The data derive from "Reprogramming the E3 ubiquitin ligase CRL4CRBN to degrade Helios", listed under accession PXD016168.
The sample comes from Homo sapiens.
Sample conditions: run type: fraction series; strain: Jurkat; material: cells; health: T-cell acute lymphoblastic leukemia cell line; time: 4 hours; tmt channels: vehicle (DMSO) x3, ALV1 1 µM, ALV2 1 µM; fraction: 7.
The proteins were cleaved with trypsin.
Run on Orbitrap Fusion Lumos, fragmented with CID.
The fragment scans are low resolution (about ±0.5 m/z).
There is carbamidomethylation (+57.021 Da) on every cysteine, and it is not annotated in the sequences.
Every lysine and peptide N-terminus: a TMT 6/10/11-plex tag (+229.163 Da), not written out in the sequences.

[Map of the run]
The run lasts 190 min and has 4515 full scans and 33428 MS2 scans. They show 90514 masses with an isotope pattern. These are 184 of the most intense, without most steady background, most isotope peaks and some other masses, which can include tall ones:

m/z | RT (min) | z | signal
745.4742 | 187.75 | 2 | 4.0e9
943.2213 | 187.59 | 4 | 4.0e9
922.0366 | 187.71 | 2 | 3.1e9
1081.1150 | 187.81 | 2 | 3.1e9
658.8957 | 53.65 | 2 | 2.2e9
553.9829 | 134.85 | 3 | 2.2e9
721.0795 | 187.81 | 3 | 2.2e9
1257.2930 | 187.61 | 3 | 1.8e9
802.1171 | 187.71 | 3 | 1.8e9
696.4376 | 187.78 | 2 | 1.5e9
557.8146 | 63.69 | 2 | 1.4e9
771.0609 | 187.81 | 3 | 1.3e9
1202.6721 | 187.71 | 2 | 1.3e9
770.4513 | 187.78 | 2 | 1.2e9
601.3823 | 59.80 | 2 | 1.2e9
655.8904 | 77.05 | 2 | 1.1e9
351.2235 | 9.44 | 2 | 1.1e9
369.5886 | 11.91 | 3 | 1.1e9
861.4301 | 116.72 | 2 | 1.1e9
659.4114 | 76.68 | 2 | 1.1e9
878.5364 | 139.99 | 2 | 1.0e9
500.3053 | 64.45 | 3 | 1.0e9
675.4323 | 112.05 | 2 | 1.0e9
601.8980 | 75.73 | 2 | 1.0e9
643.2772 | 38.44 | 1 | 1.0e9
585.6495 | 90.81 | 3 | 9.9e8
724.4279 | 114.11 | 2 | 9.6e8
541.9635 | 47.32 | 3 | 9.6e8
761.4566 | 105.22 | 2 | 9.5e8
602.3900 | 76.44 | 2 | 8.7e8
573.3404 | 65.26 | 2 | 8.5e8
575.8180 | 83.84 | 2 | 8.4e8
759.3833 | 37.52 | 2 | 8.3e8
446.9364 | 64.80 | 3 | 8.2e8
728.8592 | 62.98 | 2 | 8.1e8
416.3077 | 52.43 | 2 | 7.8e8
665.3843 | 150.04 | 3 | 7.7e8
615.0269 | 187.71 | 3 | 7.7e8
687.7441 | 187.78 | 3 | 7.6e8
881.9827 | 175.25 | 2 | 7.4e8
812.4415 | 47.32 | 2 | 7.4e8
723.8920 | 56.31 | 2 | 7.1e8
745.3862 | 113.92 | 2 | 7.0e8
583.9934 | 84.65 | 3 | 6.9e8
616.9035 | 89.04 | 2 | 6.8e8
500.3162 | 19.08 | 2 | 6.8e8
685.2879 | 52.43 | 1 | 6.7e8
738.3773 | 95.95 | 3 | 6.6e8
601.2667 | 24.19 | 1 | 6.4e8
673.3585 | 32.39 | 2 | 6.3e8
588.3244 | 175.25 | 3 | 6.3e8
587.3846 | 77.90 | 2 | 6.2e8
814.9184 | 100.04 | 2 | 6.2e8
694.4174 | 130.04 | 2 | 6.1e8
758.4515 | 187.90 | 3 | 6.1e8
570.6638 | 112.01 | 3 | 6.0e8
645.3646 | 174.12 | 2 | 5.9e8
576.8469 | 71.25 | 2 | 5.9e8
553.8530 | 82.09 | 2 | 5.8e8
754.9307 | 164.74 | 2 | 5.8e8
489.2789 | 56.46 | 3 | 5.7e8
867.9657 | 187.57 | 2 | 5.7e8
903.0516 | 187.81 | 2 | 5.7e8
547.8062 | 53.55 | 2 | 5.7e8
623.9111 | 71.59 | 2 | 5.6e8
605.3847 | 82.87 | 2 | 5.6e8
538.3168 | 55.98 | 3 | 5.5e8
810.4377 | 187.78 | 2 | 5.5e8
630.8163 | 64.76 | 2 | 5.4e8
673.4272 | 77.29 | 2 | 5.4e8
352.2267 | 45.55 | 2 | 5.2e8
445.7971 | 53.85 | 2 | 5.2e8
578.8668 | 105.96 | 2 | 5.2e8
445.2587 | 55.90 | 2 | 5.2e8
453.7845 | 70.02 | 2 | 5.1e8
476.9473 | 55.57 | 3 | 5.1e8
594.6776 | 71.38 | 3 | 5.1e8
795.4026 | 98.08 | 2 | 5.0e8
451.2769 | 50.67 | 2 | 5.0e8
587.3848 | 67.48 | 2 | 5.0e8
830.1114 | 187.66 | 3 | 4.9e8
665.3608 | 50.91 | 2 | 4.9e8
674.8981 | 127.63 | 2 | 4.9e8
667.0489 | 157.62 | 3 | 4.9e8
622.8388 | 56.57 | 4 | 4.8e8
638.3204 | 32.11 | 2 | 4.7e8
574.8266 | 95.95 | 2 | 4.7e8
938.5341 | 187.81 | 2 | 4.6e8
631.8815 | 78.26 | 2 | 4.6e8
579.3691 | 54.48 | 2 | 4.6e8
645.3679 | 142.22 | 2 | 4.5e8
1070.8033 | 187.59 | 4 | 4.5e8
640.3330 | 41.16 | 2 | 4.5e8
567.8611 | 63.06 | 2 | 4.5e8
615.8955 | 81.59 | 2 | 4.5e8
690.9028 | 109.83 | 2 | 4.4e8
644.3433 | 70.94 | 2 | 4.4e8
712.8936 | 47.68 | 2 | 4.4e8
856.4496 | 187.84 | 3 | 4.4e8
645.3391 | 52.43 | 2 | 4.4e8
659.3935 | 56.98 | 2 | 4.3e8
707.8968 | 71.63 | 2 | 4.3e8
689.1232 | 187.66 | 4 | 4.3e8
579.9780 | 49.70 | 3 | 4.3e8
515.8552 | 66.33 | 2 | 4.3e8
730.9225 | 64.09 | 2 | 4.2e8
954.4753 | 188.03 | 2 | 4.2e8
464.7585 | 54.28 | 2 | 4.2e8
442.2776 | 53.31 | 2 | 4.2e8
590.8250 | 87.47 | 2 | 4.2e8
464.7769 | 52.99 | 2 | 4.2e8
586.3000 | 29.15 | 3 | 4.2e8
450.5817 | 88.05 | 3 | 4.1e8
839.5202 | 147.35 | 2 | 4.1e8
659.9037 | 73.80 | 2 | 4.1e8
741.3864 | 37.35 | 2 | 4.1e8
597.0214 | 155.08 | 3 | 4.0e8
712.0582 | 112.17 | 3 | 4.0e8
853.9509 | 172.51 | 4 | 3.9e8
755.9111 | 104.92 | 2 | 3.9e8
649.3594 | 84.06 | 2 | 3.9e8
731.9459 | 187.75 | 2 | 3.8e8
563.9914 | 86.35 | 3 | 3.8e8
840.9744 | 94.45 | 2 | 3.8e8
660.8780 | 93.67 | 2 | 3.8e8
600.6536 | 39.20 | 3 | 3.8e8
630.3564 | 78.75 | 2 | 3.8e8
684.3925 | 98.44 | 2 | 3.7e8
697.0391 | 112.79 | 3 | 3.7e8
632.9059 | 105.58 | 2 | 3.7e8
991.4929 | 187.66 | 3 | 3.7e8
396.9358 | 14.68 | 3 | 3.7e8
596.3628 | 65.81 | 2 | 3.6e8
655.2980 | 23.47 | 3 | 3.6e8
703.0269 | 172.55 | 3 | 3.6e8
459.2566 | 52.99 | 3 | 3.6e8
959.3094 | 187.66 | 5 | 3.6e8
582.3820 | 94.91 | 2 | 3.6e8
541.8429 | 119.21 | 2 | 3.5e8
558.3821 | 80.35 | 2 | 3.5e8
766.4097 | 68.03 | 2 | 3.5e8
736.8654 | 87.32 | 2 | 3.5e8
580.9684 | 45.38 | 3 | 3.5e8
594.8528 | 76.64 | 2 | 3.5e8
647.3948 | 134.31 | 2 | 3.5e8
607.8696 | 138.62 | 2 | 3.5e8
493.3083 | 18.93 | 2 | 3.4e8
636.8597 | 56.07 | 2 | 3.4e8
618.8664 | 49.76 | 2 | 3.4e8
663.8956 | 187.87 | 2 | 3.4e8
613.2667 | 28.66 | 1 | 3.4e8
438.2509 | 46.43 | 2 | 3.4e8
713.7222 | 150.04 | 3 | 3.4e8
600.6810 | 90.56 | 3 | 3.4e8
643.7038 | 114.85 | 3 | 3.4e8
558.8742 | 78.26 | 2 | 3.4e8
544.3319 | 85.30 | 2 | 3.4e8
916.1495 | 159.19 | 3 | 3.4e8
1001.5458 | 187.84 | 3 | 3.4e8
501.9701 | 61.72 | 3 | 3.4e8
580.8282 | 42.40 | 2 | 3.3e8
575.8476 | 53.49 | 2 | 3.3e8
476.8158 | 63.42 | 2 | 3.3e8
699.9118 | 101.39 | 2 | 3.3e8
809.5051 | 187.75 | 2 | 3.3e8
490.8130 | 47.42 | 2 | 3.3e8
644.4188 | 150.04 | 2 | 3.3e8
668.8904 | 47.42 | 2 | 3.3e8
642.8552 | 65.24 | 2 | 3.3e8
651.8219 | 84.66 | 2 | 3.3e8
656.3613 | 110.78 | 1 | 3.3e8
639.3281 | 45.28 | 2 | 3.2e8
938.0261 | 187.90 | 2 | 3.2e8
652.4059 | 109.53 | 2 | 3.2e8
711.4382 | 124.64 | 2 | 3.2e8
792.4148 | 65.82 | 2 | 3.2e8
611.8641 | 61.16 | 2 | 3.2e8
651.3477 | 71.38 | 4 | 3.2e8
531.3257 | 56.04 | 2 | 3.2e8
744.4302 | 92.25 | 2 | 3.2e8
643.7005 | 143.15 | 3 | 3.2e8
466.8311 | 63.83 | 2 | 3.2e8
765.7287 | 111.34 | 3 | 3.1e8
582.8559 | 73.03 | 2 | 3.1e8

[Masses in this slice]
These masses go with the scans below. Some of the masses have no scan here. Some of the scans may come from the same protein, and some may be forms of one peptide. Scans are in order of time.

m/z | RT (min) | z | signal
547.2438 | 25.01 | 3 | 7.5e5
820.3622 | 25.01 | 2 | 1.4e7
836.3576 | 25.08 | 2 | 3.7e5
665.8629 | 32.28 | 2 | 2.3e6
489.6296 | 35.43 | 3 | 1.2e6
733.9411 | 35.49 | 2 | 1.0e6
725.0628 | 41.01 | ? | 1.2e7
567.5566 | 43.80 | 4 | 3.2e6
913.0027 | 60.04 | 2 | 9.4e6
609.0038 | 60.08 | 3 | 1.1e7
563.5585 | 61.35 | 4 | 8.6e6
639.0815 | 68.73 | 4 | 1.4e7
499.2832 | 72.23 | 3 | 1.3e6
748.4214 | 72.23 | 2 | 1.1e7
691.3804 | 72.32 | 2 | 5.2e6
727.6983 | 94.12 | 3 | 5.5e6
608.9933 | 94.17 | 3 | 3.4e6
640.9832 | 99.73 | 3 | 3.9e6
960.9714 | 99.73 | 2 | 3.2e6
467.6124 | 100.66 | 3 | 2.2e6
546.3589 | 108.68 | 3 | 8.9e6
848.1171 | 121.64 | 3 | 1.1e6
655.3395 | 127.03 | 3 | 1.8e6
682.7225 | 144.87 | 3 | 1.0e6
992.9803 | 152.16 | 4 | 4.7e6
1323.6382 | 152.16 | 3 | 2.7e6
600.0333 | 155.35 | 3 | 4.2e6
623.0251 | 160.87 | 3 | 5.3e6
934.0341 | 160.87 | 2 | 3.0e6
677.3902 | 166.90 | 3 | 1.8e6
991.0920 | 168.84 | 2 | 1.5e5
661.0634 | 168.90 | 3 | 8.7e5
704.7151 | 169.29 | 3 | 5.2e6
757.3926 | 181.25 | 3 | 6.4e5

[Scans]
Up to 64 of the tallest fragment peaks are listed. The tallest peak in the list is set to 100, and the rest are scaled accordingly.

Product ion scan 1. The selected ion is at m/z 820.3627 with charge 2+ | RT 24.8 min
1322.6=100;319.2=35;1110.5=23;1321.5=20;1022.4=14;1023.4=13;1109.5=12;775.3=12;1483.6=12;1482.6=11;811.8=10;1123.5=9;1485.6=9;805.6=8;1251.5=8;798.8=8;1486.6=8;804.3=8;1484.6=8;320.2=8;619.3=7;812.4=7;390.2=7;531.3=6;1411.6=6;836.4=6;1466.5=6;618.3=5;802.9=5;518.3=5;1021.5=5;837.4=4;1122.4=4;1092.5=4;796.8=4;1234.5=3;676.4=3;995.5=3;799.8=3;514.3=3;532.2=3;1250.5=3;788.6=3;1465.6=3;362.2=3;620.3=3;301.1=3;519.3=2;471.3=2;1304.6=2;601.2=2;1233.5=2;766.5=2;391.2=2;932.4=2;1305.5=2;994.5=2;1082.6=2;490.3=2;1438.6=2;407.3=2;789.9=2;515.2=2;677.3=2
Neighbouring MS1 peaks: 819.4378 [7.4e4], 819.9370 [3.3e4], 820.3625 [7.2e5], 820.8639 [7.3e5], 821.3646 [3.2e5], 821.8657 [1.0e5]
Peak labels: 319.2: y_3, 531.3: y_5, 618.3: y_6, 804.3: y_7, 1021.5: y_9, 1122.4: y_10, 1250.5: y_11, 390.2: b_1, 518.3: b_2, 619.3: b_3, 676.4: b_4, 836.4: b_5, 1022.4: b_6, 1109.5: b_7, 1321.5: b_9, 1465.6: b_11, 301.1: y_3-H2O, 514.3: y_5-NH3, 1233.5: y_11-NH3, 1092.5: b_7-NH3, 1304.6: b_9-NH3, 362.2: a_1, 490.3: a_2, 391.2: b_1 isotope, 532.2: y_5 isotope, 620.3: b_3 isotope, 677.3: b_4 isotope, 1305.5: b_9-NH3 isotope
Shortlist:
1. CQTGCWSPDGSR (99%)

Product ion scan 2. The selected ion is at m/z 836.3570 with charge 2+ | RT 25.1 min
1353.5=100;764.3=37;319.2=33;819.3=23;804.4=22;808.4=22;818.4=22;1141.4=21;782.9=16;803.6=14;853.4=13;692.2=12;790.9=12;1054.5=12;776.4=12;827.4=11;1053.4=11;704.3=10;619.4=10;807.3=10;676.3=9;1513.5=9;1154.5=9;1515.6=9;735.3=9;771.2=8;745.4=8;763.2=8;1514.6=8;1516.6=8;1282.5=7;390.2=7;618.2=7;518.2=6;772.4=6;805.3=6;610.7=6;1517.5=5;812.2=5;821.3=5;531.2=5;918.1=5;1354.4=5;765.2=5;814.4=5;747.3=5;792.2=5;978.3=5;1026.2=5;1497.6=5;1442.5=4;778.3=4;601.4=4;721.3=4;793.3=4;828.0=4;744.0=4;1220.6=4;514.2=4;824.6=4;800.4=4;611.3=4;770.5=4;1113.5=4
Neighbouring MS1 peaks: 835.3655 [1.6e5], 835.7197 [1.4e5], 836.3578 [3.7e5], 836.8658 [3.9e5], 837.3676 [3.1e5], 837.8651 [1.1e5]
Relative to scan 1, this peptide measures about 31.99 Da heavier. Shared peaks include scan 1's b_1, b_2, b_3, b_4, y_3, y_5 and y_6. Shifted by that mass: that scan's b_6 to 1054.5, b_7 to 1141.4, b_9 to 1353.5, b_11 to 1497.6, y_9 to 1053.4.
Peak labels: 319.2: y_3, 531.2: y_5, 618.2: y_6, 1053.4: y_9, 1154.5: y_10, 1282.5: y_11, 390.2: b_1, 518.2: b_2, 619.4: b_3, 676.3: b_4, 1054.5: b_6, 1141.4: b_7, 1353.5: b_9, 1497.6: b_11, 514.2: y_5-NH3, 978.3: y_8-H2O, 1220.6: b_8-H2O, 808.4: a_5, 1113.5: a_7, 818.4: b_5-H2O or y_7-H2O, 819.3: b_5-NH3 or y_7-NH3, 827.4: p-H2O 2+, 1354.4: b_9 isotope
Shortlist:
1. CQTGCW[+31.9898]SPDGSR (90%)

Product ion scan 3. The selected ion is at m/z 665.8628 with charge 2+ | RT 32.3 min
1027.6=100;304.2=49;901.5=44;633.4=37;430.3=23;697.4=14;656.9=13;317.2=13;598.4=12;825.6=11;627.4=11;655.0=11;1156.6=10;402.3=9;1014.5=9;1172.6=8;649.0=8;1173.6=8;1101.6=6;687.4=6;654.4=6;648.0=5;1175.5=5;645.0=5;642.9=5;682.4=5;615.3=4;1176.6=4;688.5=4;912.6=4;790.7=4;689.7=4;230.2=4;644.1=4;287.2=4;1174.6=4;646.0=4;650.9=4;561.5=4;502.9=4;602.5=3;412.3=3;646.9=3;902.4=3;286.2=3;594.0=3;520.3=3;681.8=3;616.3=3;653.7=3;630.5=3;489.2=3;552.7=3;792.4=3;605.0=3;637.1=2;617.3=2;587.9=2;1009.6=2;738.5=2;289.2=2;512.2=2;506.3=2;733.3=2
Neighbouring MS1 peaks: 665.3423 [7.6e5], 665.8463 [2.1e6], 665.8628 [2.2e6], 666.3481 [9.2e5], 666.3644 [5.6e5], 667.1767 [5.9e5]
Peak labels: 304.2: y_2, 506.3: y_4, 733.3: y_6, 901.5: y_8, 1014.5: y_9, 317.2: b_1, 430.3: b_2, 598.4: b_4, 697.4: b_5, 825.6: b_6, 912.6: b_7, 1027.6: b_8, 1156.6: b_9, 286.2: y_2-H2O, 287.2: y_2-NH3, 489.2: y_4-NH3, 412.3: b_2-H2O, 1009.6: b_8-H2O, 289.2: a_1, 402.3: a_2, 656.9: p-H2O 2+, 902.4: y_8 isotope
Shortlist:
1. SLPAVQSDER (99%)

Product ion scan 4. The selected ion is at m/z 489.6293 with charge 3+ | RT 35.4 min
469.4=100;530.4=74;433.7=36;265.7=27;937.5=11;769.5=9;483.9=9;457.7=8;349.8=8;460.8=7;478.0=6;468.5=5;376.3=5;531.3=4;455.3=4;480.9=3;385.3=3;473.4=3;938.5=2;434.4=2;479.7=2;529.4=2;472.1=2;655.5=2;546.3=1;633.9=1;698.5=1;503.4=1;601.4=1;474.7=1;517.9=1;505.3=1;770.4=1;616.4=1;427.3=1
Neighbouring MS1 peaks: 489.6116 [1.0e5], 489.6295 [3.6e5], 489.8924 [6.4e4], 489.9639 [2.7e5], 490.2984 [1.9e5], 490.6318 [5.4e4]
Peak labels: 376.3: y_1, 530.4: y_3, 265.7: y_3 2+, 698.5: y_5, 349.8: y_5 2+, 457.7: y_7 2+, 769.5: b_6, 385.3: b_6 2+, 433.7: b_7 2+, 937.5: b_8, 469.4: b_8 2+, 455.3: a_3, 531.3: y_3 isotope, 770.4: b_6 isotope, 938.5: b_8 isotope
Shortlist:
1. GVPATNPAPGK (99%)

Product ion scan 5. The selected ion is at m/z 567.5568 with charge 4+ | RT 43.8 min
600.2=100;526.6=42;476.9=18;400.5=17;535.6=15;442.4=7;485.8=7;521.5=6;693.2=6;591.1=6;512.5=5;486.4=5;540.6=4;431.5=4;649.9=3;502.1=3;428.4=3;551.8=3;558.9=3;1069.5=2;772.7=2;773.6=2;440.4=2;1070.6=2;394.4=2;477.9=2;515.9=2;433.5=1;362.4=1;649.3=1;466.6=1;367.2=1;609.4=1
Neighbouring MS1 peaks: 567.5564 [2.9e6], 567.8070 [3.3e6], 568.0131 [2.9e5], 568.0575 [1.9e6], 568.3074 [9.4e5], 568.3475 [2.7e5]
Peak labels: 600.2: y_9 2+, 400.5: y_9 3+, 693.2: y_11 2+, 367.2: b_1, 609.4: b_3, 442.4: b_6 2+, 485.8: b_7 2+, 1069.5: b_8, 535.6: b_8 2+, 476.9: b_7-H2O 2+, 526.6: b_8-H2O 2+, 1070.6: b_8 isotope
Shortlist:
1. HLEGGCSVPVAVHTAM[+15.9949]K (99%)

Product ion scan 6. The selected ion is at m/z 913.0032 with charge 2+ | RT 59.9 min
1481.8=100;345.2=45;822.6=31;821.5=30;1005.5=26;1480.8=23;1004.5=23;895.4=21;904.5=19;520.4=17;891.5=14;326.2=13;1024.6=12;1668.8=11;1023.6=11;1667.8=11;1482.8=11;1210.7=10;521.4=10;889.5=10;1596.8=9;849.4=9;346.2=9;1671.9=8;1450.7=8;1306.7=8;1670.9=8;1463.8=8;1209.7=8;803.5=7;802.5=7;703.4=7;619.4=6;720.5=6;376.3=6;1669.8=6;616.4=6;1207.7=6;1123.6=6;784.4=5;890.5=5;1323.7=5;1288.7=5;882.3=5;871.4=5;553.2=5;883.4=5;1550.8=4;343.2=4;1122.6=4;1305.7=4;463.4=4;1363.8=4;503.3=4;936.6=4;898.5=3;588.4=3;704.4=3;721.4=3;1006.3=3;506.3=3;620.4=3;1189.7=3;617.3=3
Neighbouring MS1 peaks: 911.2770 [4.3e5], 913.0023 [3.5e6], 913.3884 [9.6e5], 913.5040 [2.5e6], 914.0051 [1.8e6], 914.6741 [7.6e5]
Peak labels: 376.3: y_1, 463.4: y_2, 520.4: y_3, 619.4: y_4, 720.5: y_5, 821.5: y_6, 936.6: y_7, 1023.6: y_8, 1122.6: y_9, 1209.7: y_10, 1480.8: y_13, 345.2: b_1, 616.4: b_4, 703.4: b_5, 802.5: b_6, 889.5: b_7, 1004.5: b_8, 803.5: y_6-H2O, 1005.5: y_8-H2O, 1463.8: y_13-NH3, 784.4: b_6-H2O, 871.4: b_7-H2O, 1189.7: b_10-NH3, 1288.7: b_11-NH3, 588.4: a_4, 617.3: b_4 isotope, 620.4: y_4 isotope, 704.4: b_5 isotope, 721.4: y_5 isotope, 890.5: b_7 isotope, 1006.3: y_8-H2O isotope
Shortlist:
1. N[+0.9840]GTLSVSDTTVGSK (99%)

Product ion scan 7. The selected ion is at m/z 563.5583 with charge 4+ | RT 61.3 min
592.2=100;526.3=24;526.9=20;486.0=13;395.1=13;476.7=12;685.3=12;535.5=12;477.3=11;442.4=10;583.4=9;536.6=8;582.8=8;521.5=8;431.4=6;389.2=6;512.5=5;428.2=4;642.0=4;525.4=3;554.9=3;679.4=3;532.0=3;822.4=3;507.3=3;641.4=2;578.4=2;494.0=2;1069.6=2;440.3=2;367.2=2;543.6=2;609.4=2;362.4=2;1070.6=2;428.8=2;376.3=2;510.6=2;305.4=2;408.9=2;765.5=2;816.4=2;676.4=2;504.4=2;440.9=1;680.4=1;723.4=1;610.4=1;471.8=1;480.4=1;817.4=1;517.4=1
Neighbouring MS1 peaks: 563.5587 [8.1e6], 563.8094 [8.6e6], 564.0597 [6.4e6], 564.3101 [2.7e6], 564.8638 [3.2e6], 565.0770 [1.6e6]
Relative to scan 5, the neutral mass is about 15.99 Da lighter. The peaks in common include that scan's b_1, b_3, b_6 2+, b_7 2+, b_8 and b_8 2+. Moved by the same mass, divided by the ion's charge: scan 5's y_9 2+ to 592.2, y_9 3+ to 395.1, y_11 2+ to 685.3.
Peak labels: 507.3: y_2, 578.4: y_3, 679.4: y_4, 543.6: y_8 2+, 592.2: y_9 2+, 395.1: y_9 3+, 641.4: y_10 2+, 685.3: y_11 2+, 367.2: b_1, 609.4: b_3, 362.4: b_5 2+, 442.4: b_6 2+, 486.0: b_7 2+, 1069.6: b_8, 535.5: b_8 2+, 476.7: b_7-H2O 2+, 526.3: b_8-H2O 2+, 680.4: y_4 isotope
Shortlist:
1. HLEGGCSVPVAVHTAMK (99%)

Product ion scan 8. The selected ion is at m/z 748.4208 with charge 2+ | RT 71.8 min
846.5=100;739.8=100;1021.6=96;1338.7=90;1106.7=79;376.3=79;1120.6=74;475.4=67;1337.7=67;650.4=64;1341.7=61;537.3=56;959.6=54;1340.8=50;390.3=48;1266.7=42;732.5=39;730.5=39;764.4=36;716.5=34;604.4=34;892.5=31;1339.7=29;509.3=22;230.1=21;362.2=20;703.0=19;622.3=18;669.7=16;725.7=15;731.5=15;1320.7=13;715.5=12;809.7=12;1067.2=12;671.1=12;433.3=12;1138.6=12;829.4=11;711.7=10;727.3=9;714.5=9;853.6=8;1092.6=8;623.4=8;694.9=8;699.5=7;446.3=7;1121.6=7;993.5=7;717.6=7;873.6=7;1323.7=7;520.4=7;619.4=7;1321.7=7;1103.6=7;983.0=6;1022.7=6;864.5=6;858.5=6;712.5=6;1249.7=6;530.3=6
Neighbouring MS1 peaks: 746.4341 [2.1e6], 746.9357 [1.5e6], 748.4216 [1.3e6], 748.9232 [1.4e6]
Peak labels: 376.3: y_1, 475.4: y_2, 604.4: y_3, 732.5: y_4, 846.5: y_5, 959.6: y_6, 1106.7: y_7, 390.3: b_1, 537.3: b_2, 650.4: b_3, 764.4: b_4, 892.5: b_5, 1021.6: b_6, 1120.6: b_7, 714.5: y_4-H2O, 715.5: y_4-NH3, 829.4: y_5-NH3, 520.4: b_2-NH3, 1103.6: b_7-NH3, 362.2: a_1, 509.3: a_2, 622.3: a_3, 864.5: a_5, 993.5: a_6, 1092.6: a_7, 739.8: p-H2O 2+, 1022.7: b_6 isotope, 1121.6: b_7 isotope
Shortlist:
1. CFINQEVK (99%)

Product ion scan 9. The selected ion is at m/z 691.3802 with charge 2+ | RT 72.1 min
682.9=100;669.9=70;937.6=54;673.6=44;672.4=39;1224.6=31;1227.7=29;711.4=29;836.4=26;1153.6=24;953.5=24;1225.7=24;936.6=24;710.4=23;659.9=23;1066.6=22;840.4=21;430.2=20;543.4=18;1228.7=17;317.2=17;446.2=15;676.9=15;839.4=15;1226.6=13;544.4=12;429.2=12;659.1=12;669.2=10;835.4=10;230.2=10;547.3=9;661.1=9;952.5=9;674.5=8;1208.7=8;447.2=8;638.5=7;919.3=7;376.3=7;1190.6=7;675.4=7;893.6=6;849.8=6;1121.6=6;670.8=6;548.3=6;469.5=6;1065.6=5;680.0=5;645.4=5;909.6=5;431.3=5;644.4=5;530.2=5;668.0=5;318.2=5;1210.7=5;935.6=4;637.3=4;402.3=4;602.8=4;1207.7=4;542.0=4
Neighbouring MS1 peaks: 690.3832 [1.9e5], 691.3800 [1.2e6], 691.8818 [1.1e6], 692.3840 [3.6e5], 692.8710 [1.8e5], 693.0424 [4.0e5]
Peak labels: 446.2: y_4, 547.3: y_5, 710.4: y_6, 839.4: y_7, 952.5: y_8, 1065.6: y_9, 317.2: b_1, 430.2: b_2, 543.4: b_3, 672.4: b_4, 835.4: b_5, 936.6: b_6, 1207.7: b_9, 429.2: y_4-NH3, 530.2: y_5-NH3, 402.3: a_2, 644.4: a_4, 431.3: b_2 isotope
Shortlist:
1. SLLEYTPSSR (99%)

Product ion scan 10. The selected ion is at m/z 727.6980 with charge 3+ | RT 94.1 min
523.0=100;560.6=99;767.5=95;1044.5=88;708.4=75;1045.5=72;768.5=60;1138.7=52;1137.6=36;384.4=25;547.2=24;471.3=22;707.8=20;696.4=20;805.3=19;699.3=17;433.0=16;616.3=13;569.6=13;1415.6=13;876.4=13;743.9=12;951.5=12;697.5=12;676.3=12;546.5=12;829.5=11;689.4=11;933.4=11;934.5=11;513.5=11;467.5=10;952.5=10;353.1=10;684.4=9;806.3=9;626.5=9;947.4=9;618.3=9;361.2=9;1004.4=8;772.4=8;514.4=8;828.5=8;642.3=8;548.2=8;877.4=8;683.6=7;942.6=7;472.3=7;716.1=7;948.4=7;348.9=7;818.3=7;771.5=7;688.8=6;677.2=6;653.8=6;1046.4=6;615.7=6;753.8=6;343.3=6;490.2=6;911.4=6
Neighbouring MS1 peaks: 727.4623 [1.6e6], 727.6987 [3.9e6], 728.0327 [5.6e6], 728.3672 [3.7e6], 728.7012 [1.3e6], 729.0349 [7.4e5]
Peak labels: 361.2: y_3, 490.2: y_4, 547.2: y_5, 676.3: y_6, 805.3: y_7, 876.4: y_8, 947.4: y_9, 1044.5: y_10, 523.0: y_10 2+, 615.7: y_11 2+, 707.8: y_13 2+, 343.3: b_1, 471.3: b_2, 696.4: b_4, 767.5: b_5, 384.4: b_5 2+, 433.0: b_6 2+, 951.5: b_7, 1137.6: b_8, 618.3: b_9 2+, 688.8: b_11 2+, 1004.4: b_17 2+, 933.4: b_7-H2O, 699.3: y_13-NH3 2+ or y_13-H2O 2+, 548.2: y_5 isotope, 677.2: y_6 isotope, 768.5: b_5 isotope, 806.3: y_7 isotope, 877.4: y_8 isotope, 948.4: y_9 isotope, 1045.5: y_10 isotope
Shortlist:
1. LQPQAPSWPAAEEGEGER (99%)

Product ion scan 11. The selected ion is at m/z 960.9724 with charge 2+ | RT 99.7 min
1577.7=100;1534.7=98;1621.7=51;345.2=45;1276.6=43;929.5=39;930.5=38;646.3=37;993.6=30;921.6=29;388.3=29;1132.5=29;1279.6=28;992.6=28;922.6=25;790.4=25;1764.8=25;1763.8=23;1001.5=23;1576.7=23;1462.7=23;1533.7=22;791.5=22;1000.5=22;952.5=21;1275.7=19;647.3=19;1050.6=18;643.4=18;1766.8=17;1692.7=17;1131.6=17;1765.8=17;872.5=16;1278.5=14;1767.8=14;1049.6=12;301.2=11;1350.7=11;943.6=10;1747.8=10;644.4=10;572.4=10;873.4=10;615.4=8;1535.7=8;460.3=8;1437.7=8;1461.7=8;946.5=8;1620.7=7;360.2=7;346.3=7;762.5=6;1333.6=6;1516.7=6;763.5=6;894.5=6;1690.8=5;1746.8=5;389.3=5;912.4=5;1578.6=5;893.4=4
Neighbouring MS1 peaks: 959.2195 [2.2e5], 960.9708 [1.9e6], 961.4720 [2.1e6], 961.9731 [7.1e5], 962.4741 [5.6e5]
Peak labels: 345.2: y_3, 460.3: y_4, 646.3: y_6, 872.5: y_8, 929.5: y_9, 1000.5: y_10, 1131.6: y_11, 1278.5: y_12, 1533.7: y_15, 1620.7: y_16, 301.2: b_1, 388.3: b_2, 572.4: b_4, 643.4: b_5, 790.4: b_6, 921.6: b_7, 992.6: b_8, 1049.6: b_9, 1275.7: b_11, 1461.7: b_13, 1576.7: b_14, 1746.8: b_16, 912.4: y_9-NH3, 1516.7: y_15-NH3, 360.2: a_2, 615.4: a_5, 762.5: a_6, 893.4: a_7, 389.3: b_2 isotope, 644.4: b_5 isotope, 647.3: y_6 isotope, 873.4: y_8 isotope
Shortlist:
1. ASPSAFMAGPEGEDLGR (99%)

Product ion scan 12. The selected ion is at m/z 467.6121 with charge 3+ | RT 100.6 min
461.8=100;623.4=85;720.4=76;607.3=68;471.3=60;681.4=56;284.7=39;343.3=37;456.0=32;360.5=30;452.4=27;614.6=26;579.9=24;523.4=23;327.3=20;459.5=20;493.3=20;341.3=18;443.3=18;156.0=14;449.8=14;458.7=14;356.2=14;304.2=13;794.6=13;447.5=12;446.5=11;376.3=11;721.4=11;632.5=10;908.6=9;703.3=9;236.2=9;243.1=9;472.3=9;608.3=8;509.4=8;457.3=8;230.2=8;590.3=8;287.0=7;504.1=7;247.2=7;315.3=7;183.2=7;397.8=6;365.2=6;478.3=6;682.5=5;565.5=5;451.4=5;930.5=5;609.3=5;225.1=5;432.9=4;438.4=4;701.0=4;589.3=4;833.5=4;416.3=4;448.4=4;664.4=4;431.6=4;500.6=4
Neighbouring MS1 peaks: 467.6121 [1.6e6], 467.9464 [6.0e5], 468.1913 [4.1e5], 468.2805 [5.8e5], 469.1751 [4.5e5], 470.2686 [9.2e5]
Peak labels: 156.0: y_1, 243.1: y_2, 356.2: y_3, 493.3: y_4, 247.2: y_4 2+, 607.3: y_5, 304.2: y_5 2+, 720.4: y_6, 833.5: y_7, 930.5: y_8, 343.3: b_1, 471.3: b_2, 236.2: b_2 2+, 284.7: b_3 2+, 681.4: b_4, 341.3: b_4 2+, 794.6: b_5, 397.8: b_5 2+, 908.6: b_6, 523.4: b_7 2+, 579.9: b_8 2+, 623.4: b_9 2+, 225.1: y_2-H2O, 589.3: y_5-H2O, 590.3: y_5-NH3, 703.3: y_6-NH3, 664.4: b_4-NH3, 614.6: b_9-H2O 2+, 315.3: a_1, 443.3: a_2, 461.8: p-H2O 3+, 472.3: b_2 isotope, 608.3: y_5 isotope, 682.5: b_4 isotope, 721.4: y_6 isotope
Shortlist:
1. LQPLLNHLSH (99%)

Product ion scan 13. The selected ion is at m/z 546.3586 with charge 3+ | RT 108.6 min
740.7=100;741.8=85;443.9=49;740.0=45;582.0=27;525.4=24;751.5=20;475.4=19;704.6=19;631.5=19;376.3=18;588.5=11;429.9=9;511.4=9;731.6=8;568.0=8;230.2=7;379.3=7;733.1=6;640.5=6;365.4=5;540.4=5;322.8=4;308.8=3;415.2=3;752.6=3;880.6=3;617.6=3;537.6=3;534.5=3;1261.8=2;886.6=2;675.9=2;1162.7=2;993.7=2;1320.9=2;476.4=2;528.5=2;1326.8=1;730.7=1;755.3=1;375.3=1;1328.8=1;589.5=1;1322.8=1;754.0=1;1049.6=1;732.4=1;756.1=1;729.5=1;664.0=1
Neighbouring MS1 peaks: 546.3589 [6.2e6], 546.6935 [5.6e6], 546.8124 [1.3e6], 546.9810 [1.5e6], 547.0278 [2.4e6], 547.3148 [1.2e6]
Peak labels: 475.4: y_2, 588.5: y_3, 751.5: y_4, 880.6: y_5, 993.7: y_6, 322.8: b_2 2+, 379.3: b_3 2+, 886.6: b_4, 443.9: b_4 2+, 1049.6: b_5, 525.4: b_5 2+, 1162.7: b_6, 582.0: b_6 2+, 1261.8: b_7, 631.5: b_7 2+, 740.7: b_3-NH3, 376.3: y_1 or y_4 2+, 540.4: p-H2O 3+, 476.4: y_2 isotope, 589.5: y_3 isotope, 752.6: y_4 isotope
Shortlist:
1. GKLEYLVK (99%)

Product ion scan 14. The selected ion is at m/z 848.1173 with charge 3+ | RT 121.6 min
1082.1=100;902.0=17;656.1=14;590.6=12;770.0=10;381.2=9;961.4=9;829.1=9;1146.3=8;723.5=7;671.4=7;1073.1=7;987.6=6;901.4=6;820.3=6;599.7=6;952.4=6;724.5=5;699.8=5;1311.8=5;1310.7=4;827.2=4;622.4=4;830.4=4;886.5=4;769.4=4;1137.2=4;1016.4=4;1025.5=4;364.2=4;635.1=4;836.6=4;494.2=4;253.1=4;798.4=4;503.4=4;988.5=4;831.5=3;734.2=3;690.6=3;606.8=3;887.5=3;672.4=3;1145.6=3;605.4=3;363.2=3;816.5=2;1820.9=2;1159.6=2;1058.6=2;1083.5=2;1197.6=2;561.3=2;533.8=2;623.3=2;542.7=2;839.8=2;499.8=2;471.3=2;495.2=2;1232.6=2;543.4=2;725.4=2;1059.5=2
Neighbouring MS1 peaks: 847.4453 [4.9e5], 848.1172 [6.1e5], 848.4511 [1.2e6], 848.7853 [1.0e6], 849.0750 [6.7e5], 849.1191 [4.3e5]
Peak labels: 253.1: y_2, 381.2: y_3, 494.2: y_4, 622.4: y_5, 723.5: y_6, 886.5: y_7, 987.6: y_8, 1058.6: y_9, 1145.6: y_10, 1232.6: y_11, 503.4: b_3, 671.4: b_5, 1197.6: b_10, 1310.7: b_11, 656.1: b_11 2+, 829.1: b_15 2+, 961.4: b_17 2+, 1082.1: b_19 2+, 363.2: y_3-H2O, 364.2: y_3-NH3, 690.6: b_12-H2O 2+, 623.3: y_5 isotope, 672.4: b_5 isotope, 988.5: y_8 isotope, 1059.5: y_9 isotope
Shortlist:
1. TATPAPSQTLISSATYTQIQPH (90%)

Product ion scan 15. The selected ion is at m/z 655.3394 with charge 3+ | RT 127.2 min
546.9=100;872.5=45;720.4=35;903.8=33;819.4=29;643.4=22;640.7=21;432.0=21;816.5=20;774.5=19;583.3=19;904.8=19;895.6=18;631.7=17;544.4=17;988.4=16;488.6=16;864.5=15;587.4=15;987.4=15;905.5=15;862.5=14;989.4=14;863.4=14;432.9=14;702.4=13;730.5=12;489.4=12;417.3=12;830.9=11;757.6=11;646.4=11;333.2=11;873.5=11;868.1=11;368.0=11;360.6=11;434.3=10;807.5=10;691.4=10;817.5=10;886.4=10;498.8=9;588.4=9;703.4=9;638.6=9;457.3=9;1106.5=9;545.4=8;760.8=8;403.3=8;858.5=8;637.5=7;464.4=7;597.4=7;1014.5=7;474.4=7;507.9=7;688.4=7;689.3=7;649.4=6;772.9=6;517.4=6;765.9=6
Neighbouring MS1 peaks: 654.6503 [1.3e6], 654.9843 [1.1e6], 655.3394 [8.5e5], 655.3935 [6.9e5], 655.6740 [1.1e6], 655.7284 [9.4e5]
Peak labels: 583.3: y_4, 720.4: y_5, 819.4: y_6, 1106.5: y_9, 474.4: y_11 3+, 457.3: b_3, 544.4: b_4, 730.5: b_5, 858.5: b_6, 691.4: b_11 2+, 772.9: b_12 2+, 895.6: b_14 2+, 403.3: y_3-NH3, 464.4: b_7-H2O 2+, 1014.5: b_8-H2O, 507.9: b_8-H2O 2+
Shortlist:
1. GGISWQSSIVHYMNR (99%)

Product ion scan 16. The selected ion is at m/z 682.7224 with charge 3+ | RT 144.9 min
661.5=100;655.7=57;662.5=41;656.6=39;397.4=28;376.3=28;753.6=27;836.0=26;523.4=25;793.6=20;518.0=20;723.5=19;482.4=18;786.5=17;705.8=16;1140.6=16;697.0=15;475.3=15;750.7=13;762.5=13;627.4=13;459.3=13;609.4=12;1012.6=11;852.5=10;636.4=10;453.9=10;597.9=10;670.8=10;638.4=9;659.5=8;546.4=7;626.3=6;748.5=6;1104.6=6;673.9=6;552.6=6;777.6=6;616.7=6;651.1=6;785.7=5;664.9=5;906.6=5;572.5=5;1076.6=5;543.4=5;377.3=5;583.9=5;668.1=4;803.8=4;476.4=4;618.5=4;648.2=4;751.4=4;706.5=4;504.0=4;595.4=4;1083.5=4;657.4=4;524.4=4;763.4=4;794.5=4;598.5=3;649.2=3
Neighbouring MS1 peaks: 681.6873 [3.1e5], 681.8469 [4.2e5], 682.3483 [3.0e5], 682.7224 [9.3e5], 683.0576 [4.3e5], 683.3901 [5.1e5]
Peak labels: 376.3: y_1, 523.4: y_2, 636.4: y_3, 723.5: y_4, 1012.6: y_6, 1083.5: y_7, 1140.6: y_8, 627.4: y_9 2+, 543.4: b_3, 793.6: b_5, 397.4: b_5 2+, 906.6: b_6, 453.9: b_6 2+, 482.4: b_7 2+, 518.0: b_8 2+, 597.9: b_9 2+, 705.8: b_11 2+, 762.5: b_12 2+, 836.0: b_13 2+, 638.4: b_4-H2O, 697.0: b_11-H2O 2+, 753.6: b_12-H2O 2+, 852.5: y_5 or y_13 2+, 377.3: y_1 isotope, 524.4: y_2 isotope, 794.5: b_5 isotope
Shortlist:
1. LLSLHIGACESIM[+15.9949]K (99%)

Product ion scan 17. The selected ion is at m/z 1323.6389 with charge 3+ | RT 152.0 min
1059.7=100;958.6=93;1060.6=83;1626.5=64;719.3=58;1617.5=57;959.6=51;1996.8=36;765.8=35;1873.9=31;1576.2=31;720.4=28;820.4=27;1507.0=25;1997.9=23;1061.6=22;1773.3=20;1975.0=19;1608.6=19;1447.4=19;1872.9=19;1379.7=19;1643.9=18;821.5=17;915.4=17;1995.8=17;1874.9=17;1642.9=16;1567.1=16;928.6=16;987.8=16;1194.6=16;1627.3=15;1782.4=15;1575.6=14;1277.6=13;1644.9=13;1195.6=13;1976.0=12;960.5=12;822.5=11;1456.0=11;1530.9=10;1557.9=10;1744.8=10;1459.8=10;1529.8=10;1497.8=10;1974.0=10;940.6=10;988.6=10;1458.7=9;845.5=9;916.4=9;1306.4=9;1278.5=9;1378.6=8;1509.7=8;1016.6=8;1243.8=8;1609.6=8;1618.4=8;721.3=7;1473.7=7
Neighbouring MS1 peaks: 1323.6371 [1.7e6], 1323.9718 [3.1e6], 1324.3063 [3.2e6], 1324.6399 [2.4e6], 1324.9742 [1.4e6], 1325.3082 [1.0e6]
Peak labels: 719.3: y_7, 820.4: y_8, 1194.6: y_12, 1995.8: y_19, 845.5: b_7, 958.6: b_8, 1059.7: b_9, 1243.8: b_11, 1458.7: b_13, 1529.8: b_14, 1642.9: b_15, 1872.9: b_17, 1974.0: b_18, 987.8: b_18 2+, 1575.6: b_29 2+, 940.6: b_8-H2O, 1530.9: b_28-H2O 2+, 720.4: y_7 isotope, 821.5: y_8 isotope, 959.6: b_8 isotope, 1060.6: b_9 isotope, 1195.6: y_12 isotope, 1459.8: b_13 isotope, 1643.9: b_15 isotope
Shortlist:
1. SPAGTTTLTPSSQALTETPTSSDWQSTDATPTLTNSS (90%)

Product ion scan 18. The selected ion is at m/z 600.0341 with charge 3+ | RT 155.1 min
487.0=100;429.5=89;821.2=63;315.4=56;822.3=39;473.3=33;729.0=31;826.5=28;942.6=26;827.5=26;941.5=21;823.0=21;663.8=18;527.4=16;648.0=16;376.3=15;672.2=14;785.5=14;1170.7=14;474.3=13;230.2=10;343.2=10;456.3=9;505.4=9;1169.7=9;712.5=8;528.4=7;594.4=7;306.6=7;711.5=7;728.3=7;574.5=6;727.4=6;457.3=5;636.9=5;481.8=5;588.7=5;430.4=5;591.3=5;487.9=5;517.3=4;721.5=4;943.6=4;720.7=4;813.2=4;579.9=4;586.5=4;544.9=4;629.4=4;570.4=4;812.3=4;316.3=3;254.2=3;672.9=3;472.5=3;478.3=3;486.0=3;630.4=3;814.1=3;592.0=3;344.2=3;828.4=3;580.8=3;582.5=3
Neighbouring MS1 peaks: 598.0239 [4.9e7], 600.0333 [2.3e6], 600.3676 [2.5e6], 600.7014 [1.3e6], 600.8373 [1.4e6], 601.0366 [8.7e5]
Peak labels: 376.3: y_1, 473.3: y_2, 629.4: y_3, 429.5: y_5 2+, 487.0: y_6 2+, 672.2: y_10 2+, 728.3: y_11 2+, 343.2: b_1, 456.3: b_2, 527.4: b_3, 711.5: b_5, 826.5: b_6, 941.5: b_7, 1169.7: b_9, 727.4: y_4-NH3, 570.4: a_4, 315.4: y_3 2+ or a_1, 474.3: y_2 isotope, 528.4: b_3 isotope
Shortlist:
1. LLAAIDDIDRPK (99%)

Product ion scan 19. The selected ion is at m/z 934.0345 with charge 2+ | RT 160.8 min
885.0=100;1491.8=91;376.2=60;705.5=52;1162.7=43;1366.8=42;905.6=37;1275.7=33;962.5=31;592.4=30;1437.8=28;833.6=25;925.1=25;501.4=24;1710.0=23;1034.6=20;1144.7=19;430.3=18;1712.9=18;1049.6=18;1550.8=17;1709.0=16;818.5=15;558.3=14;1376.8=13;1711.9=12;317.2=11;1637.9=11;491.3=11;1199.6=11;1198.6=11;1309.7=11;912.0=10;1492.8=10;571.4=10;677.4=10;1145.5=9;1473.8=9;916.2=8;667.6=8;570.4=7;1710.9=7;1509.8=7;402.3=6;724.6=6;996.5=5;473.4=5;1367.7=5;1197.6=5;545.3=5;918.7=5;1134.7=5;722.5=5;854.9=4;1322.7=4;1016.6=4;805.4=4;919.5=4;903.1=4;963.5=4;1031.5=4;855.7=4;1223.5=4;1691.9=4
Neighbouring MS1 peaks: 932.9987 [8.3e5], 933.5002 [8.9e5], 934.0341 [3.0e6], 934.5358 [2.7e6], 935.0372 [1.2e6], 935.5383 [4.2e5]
Peak labels: 376.2: y_1, 491.3: y_2, 592.4: y_3, 818.5: y_5, 905.6: y_6, 1034.6: y_7, 1162.7: y_8, 1309.7: y_9, 1366.8: y_10, 1437.8: y_11, 1550.8: y_12, 317.2: b_1, 430.3: b_2, 501.4: b_3, 558.3: b_4, 833.6: b_6, 962.5: b_7, 1049.6: b_8, 1275.7: b_10, 1376.8: b_11, 1491.8: b_12, 1016.6: y_7-H2O, 1031.5: b_8-H2O, 1473.8: b_12-H2O, 402.3: a_2, 677.4: a_5, 805.4: a_6, 1134.7: a_9, 705.5: y_4 or b_5, 1144.7: b_9-H2O or y_8-H2O, 925.1: p-H2O 2+, 963.5: b_7 isotope, 1367.7: y_10 isotope, 1492.8: b_12 isotope
Shortlist:
1. SLAGFQESILTDK (99%)

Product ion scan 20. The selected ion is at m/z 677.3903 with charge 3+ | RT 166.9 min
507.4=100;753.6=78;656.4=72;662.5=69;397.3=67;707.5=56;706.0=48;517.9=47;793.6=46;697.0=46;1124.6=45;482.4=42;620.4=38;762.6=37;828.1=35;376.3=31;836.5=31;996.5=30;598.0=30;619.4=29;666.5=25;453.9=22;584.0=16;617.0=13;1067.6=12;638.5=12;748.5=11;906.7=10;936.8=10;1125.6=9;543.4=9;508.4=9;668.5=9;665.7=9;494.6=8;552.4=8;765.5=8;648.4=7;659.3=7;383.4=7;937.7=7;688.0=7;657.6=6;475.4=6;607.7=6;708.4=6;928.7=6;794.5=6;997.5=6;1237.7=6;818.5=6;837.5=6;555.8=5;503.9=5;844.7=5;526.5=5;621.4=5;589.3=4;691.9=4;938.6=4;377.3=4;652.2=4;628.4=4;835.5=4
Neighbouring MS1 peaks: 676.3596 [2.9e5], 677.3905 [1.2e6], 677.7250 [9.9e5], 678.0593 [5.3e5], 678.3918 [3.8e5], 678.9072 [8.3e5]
Relative to scan 16, this peptide measures about 16.00 Da lighter. Recurring here: that scan's b_6, b_6 2+, b_7 2+, b_8 2+, b_9 2+, b_11 2+, b_12 2+ and y_1. Shifted by that mass, divided by the ion's charge: that scan's b_13 2+ to 828.1, y_2 to 507.4, y_3 to 620.4, y_4 to 707.5, y_6 to 996.5.
Peak labels: 376.3: y_1, 507.4: y_2, 620.4: y_3, 707.5: y_4, 836.5: y_5, 996.5: y_6, 1067.6: y_7, 1124.6: y_8, 1237.7: y_9, 619.4: y_9 2+, 688.0: y_10 2+, 844.7: y_13 2+, 543.4: b_3, 656.4: b_4, 793.6: b_5, 397.3: b_5 2+, 906.7: b_6, 453.9: b_6 2+, 482.4: b_7 2+, 517.9: b_8 2+, 598.0: b_9 2+, 662.5: b_10 2+, 706.0: b_11 2+, 762.6: b_12 2+, 828.1: b_13 2+, 818.5: y_5-H2O, 835.5: y_13-H2O 2+, 638.5: b_4-H2O, 697.0: b_11-H2O 2+, 753.6: b_12-H2O 2+, 628.4: a_4, 377.3: y_1 isotope, 508.4: y_2 isotope, 621.4: y_3 isotope, 657.6: b_4 isotope, 708.4: y_4 isotope, 794.5: b_5 isotope, 837.5: y_5 isotope, 997.5: y_6 isotope, 1125.6: y_8 isotope
Shortlist:
1. LLSLHIGACESIMK (99%)

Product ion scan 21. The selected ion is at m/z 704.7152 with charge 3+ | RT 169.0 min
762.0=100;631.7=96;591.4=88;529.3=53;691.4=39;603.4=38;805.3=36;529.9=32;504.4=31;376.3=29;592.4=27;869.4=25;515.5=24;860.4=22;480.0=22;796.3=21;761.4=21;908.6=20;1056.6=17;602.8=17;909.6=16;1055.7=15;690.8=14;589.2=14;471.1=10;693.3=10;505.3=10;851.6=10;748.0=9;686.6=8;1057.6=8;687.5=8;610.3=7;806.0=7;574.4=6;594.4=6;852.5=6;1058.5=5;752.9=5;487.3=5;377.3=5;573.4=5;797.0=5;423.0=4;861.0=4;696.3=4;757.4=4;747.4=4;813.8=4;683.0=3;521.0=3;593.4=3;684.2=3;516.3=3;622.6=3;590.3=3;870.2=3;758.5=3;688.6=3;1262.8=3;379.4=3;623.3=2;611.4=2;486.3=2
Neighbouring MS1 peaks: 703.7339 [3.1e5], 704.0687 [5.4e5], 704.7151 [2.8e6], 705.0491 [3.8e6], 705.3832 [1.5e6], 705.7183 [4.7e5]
Peak labels: 376.3: y_1, 504.4: y_2, 591.4: y_3, 851.6: y_5, 908.6: y_6, 1055.7: y_7, 610.3: b_3, 757.4: b_4, 379.4: b_4 2+, 480.0: b_6 2+, 529.3: b_7 2+, 602.8: b_8 2+, 631.7: b_9 2+, 761.4: b_11 2+, 805.3: b_12 2+, 869.4: b_13 2+, 487.3: y_2-NH3, 573.4: y_3-H2O, 574.4: y_3-NH3, 686.6: y_4-H2O, 377.3: y_1 isotope, 505.3: y_2 isotope, 611.4: b_3 isotope, 852.5: y_5 isotope
Shortlist:
1. NEHFSNVFGFLSQK (99%)

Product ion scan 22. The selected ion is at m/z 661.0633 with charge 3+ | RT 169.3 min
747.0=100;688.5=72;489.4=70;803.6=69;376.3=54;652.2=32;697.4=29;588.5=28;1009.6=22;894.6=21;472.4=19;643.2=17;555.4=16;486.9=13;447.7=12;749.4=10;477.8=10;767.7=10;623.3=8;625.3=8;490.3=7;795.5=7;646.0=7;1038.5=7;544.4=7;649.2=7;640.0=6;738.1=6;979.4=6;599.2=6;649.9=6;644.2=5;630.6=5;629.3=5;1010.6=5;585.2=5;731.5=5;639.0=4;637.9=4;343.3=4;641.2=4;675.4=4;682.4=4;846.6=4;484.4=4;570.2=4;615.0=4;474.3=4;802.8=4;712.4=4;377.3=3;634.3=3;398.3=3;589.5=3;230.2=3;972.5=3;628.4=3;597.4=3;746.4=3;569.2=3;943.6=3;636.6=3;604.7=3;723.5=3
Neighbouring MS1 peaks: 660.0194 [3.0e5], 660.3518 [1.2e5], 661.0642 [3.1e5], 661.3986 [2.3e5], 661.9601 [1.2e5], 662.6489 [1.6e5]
Peak labels: 376.3: y_1, 489.4: y_2, 588.5: y_3, 486.9: y_7 2+, 544.4: y_8 2+, 682.4: b_4, 795.5: b_5, 894.6: b_6, 1009.6: b_7, 697.4: b_11 2+, 747.0: b_12 2+, 803.6: b_13 2+, 472.4: y_2-NH3, 477.8: y_7-H2O 2+, 688.5: b_11-H2O 2+, 377.3: y_1 isotope, 490.3: y_2 isotope, 589.5: y_3 isotope, 1010.6: b_7 isotope
Shortlist:
1. PQNLLVDPDTAVLK (99%)

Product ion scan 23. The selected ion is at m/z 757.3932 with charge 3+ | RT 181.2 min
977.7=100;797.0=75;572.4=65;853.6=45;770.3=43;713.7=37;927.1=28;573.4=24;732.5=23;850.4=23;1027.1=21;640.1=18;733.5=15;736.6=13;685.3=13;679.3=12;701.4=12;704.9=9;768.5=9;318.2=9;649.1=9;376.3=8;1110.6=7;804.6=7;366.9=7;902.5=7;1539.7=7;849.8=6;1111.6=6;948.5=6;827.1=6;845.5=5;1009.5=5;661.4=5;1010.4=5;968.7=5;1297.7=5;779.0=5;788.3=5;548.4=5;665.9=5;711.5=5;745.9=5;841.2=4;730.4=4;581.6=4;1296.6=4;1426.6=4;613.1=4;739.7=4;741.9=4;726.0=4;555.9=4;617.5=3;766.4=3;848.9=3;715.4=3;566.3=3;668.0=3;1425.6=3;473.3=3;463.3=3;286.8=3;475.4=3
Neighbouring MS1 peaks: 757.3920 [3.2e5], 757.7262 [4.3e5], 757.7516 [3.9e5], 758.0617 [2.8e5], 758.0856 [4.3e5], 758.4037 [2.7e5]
Peak labels: 376.3: y_1, 475.4: y_2, 572.4: y_3, 286.8: y_3 2+, 732.5: y_4, 366.9: y_4 2+, 845.5: y_5, 766.4: b_4, 1009.5: b_6, 1110.6: b_7, 555.9: b_7 2+, 1296.6: b_8, 649.1: b_8 2+, 1425.6: b_9, 713.7: b_9 2+, 770.3: b_10 2+, 715.4: y_4-NH3, 640.1: b_8-H2O 2+, 573.4: y_3 isotope, 1111.6: b_7 isotope
Shortlist:
1. M[+15.9949]FLENETWELCPVK (90%)

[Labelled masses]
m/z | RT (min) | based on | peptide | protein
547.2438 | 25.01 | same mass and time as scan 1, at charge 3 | CQTGCWSPDGSR | AAAS
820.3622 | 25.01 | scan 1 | CQTGCWSPDGSR | AAAS
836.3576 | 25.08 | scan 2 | CQTGCW[+31.9898]SPDGSR | AAAS
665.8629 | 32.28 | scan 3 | SLPAVQSDER | PRIM2
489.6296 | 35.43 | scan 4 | GVPATNPAPGK | CBX2
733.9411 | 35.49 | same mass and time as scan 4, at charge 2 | GVPATNPAPGK | CBX2
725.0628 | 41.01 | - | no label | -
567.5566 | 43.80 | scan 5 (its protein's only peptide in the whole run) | HLEGGCSVPVAVHTAM[+15.9949]K | HMBS (rests on one peptide)
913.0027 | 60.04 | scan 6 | N[+0.9840]GTLSVSDTTVGSK | NOL10
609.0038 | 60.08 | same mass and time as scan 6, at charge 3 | N[+0.9840]GTLSVSDTTVGSK | NOL10
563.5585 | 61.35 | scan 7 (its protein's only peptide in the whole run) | HLEGGCSVPVAVHTAMK | HMBS (rests on one peptide)
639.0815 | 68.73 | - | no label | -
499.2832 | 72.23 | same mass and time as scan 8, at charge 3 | CFINQEVK | USP14
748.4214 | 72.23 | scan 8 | CFINQEVK | USP14
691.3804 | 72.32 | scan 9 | SLLEYTPSSR | GSK3A
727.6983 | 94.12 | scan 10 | LQPQAPSWPAAEEGEGER | AP5B1
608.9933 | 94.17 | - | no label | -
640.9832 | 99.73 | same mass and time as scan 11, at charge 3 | ASPSAFMAGPEGEDLGR | AP5B1
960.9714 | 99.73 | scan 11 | ASPSAFMAGPEGEDLGR | AP5B1
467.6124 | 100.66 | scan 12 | LQPLLNHLSH | PRIM2
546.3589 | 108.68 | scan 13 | GKLEYLVK | CBX2
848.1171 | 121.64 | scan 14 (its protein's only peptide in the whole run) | TATPAPSQTLISSATYTQIQPH | PHC1 (rests on one peptide)
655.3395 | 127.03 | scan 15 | GGISWQSSIVHYMNR | CBX2
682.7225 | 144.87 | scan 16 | LLSLHIGACESIM[+15.9949]K | VPS33B
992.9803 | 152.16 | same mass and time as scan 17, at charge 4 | SPAGTTTLTPSSQALTETPTSSDWQSTDATPTLTNSS | GSK3A
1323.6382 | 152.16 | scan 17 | SPAGTTTLTPSSQALTETPTSSDWQSTDATPTLTNSS | GSK3A
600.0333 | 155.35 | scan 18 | LLAAIDDIDRPK | VPS50
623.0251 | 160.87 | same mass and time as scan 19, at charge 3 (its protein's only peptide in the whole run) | SLAGFQESILTDK | COG7 (rests on one peptide)
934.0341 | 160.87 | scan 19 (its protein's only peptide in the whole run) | SLAGFQESILTDK | COG7 (rests on one peptide)
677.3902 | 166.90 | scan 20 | LLSLHIGACESIMK | VPS33B
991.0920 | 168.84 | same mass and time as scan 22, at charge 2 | PQNLLVDPDTAVLK | GSK3A
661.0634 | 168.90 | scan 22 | PQNLLVDPDTAVLK | GSK3A
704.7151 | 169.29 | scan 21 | NEHFSNVFGFLSQK | VPS33B
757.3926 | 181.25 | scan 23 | M[+15.9949]FLENETWELCPVK | VPS50

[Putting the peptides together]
- Scans 3 and 12: 2 peptides of DNA primase large subunit (PRIM2, P49643). These scans cover residues 236-255 of its 509 residues.
- Scans 4, 13 and 15: 3 peptides of Chromobox protein homolog 2 (CBX2, Q14781). These scans cover residues 25-32, 248-262 and 380-390 of its 532 residues.
- Scans 9, 17 and 22: 3 peptides of Glycogen synthase kinase-3 alpha (GSK3A, P49840). These scans cover residues 247-260, 382-391 and 447-483 of its 483 residues.
- Scans 10 and 11: 2 peptides of AP-5 complex subunit beta-1 (AP5B1, Q2VPB7). These scans cover residues 18-34 and 235-252 of its 878 residues.
- Scans 16, 20 and 21: 2 peptides of Vacuolar protein sorting-associated protein 33B (VPS33B, Q9H267). These scans cover residues 291-304 and 340-353 of its 617 residues.
- Scans 18 and 23: 2 peptides of Syndetin (VPS50, Q96JG6). These scans cover residues 462-475 and 952-963 of its 964 residues.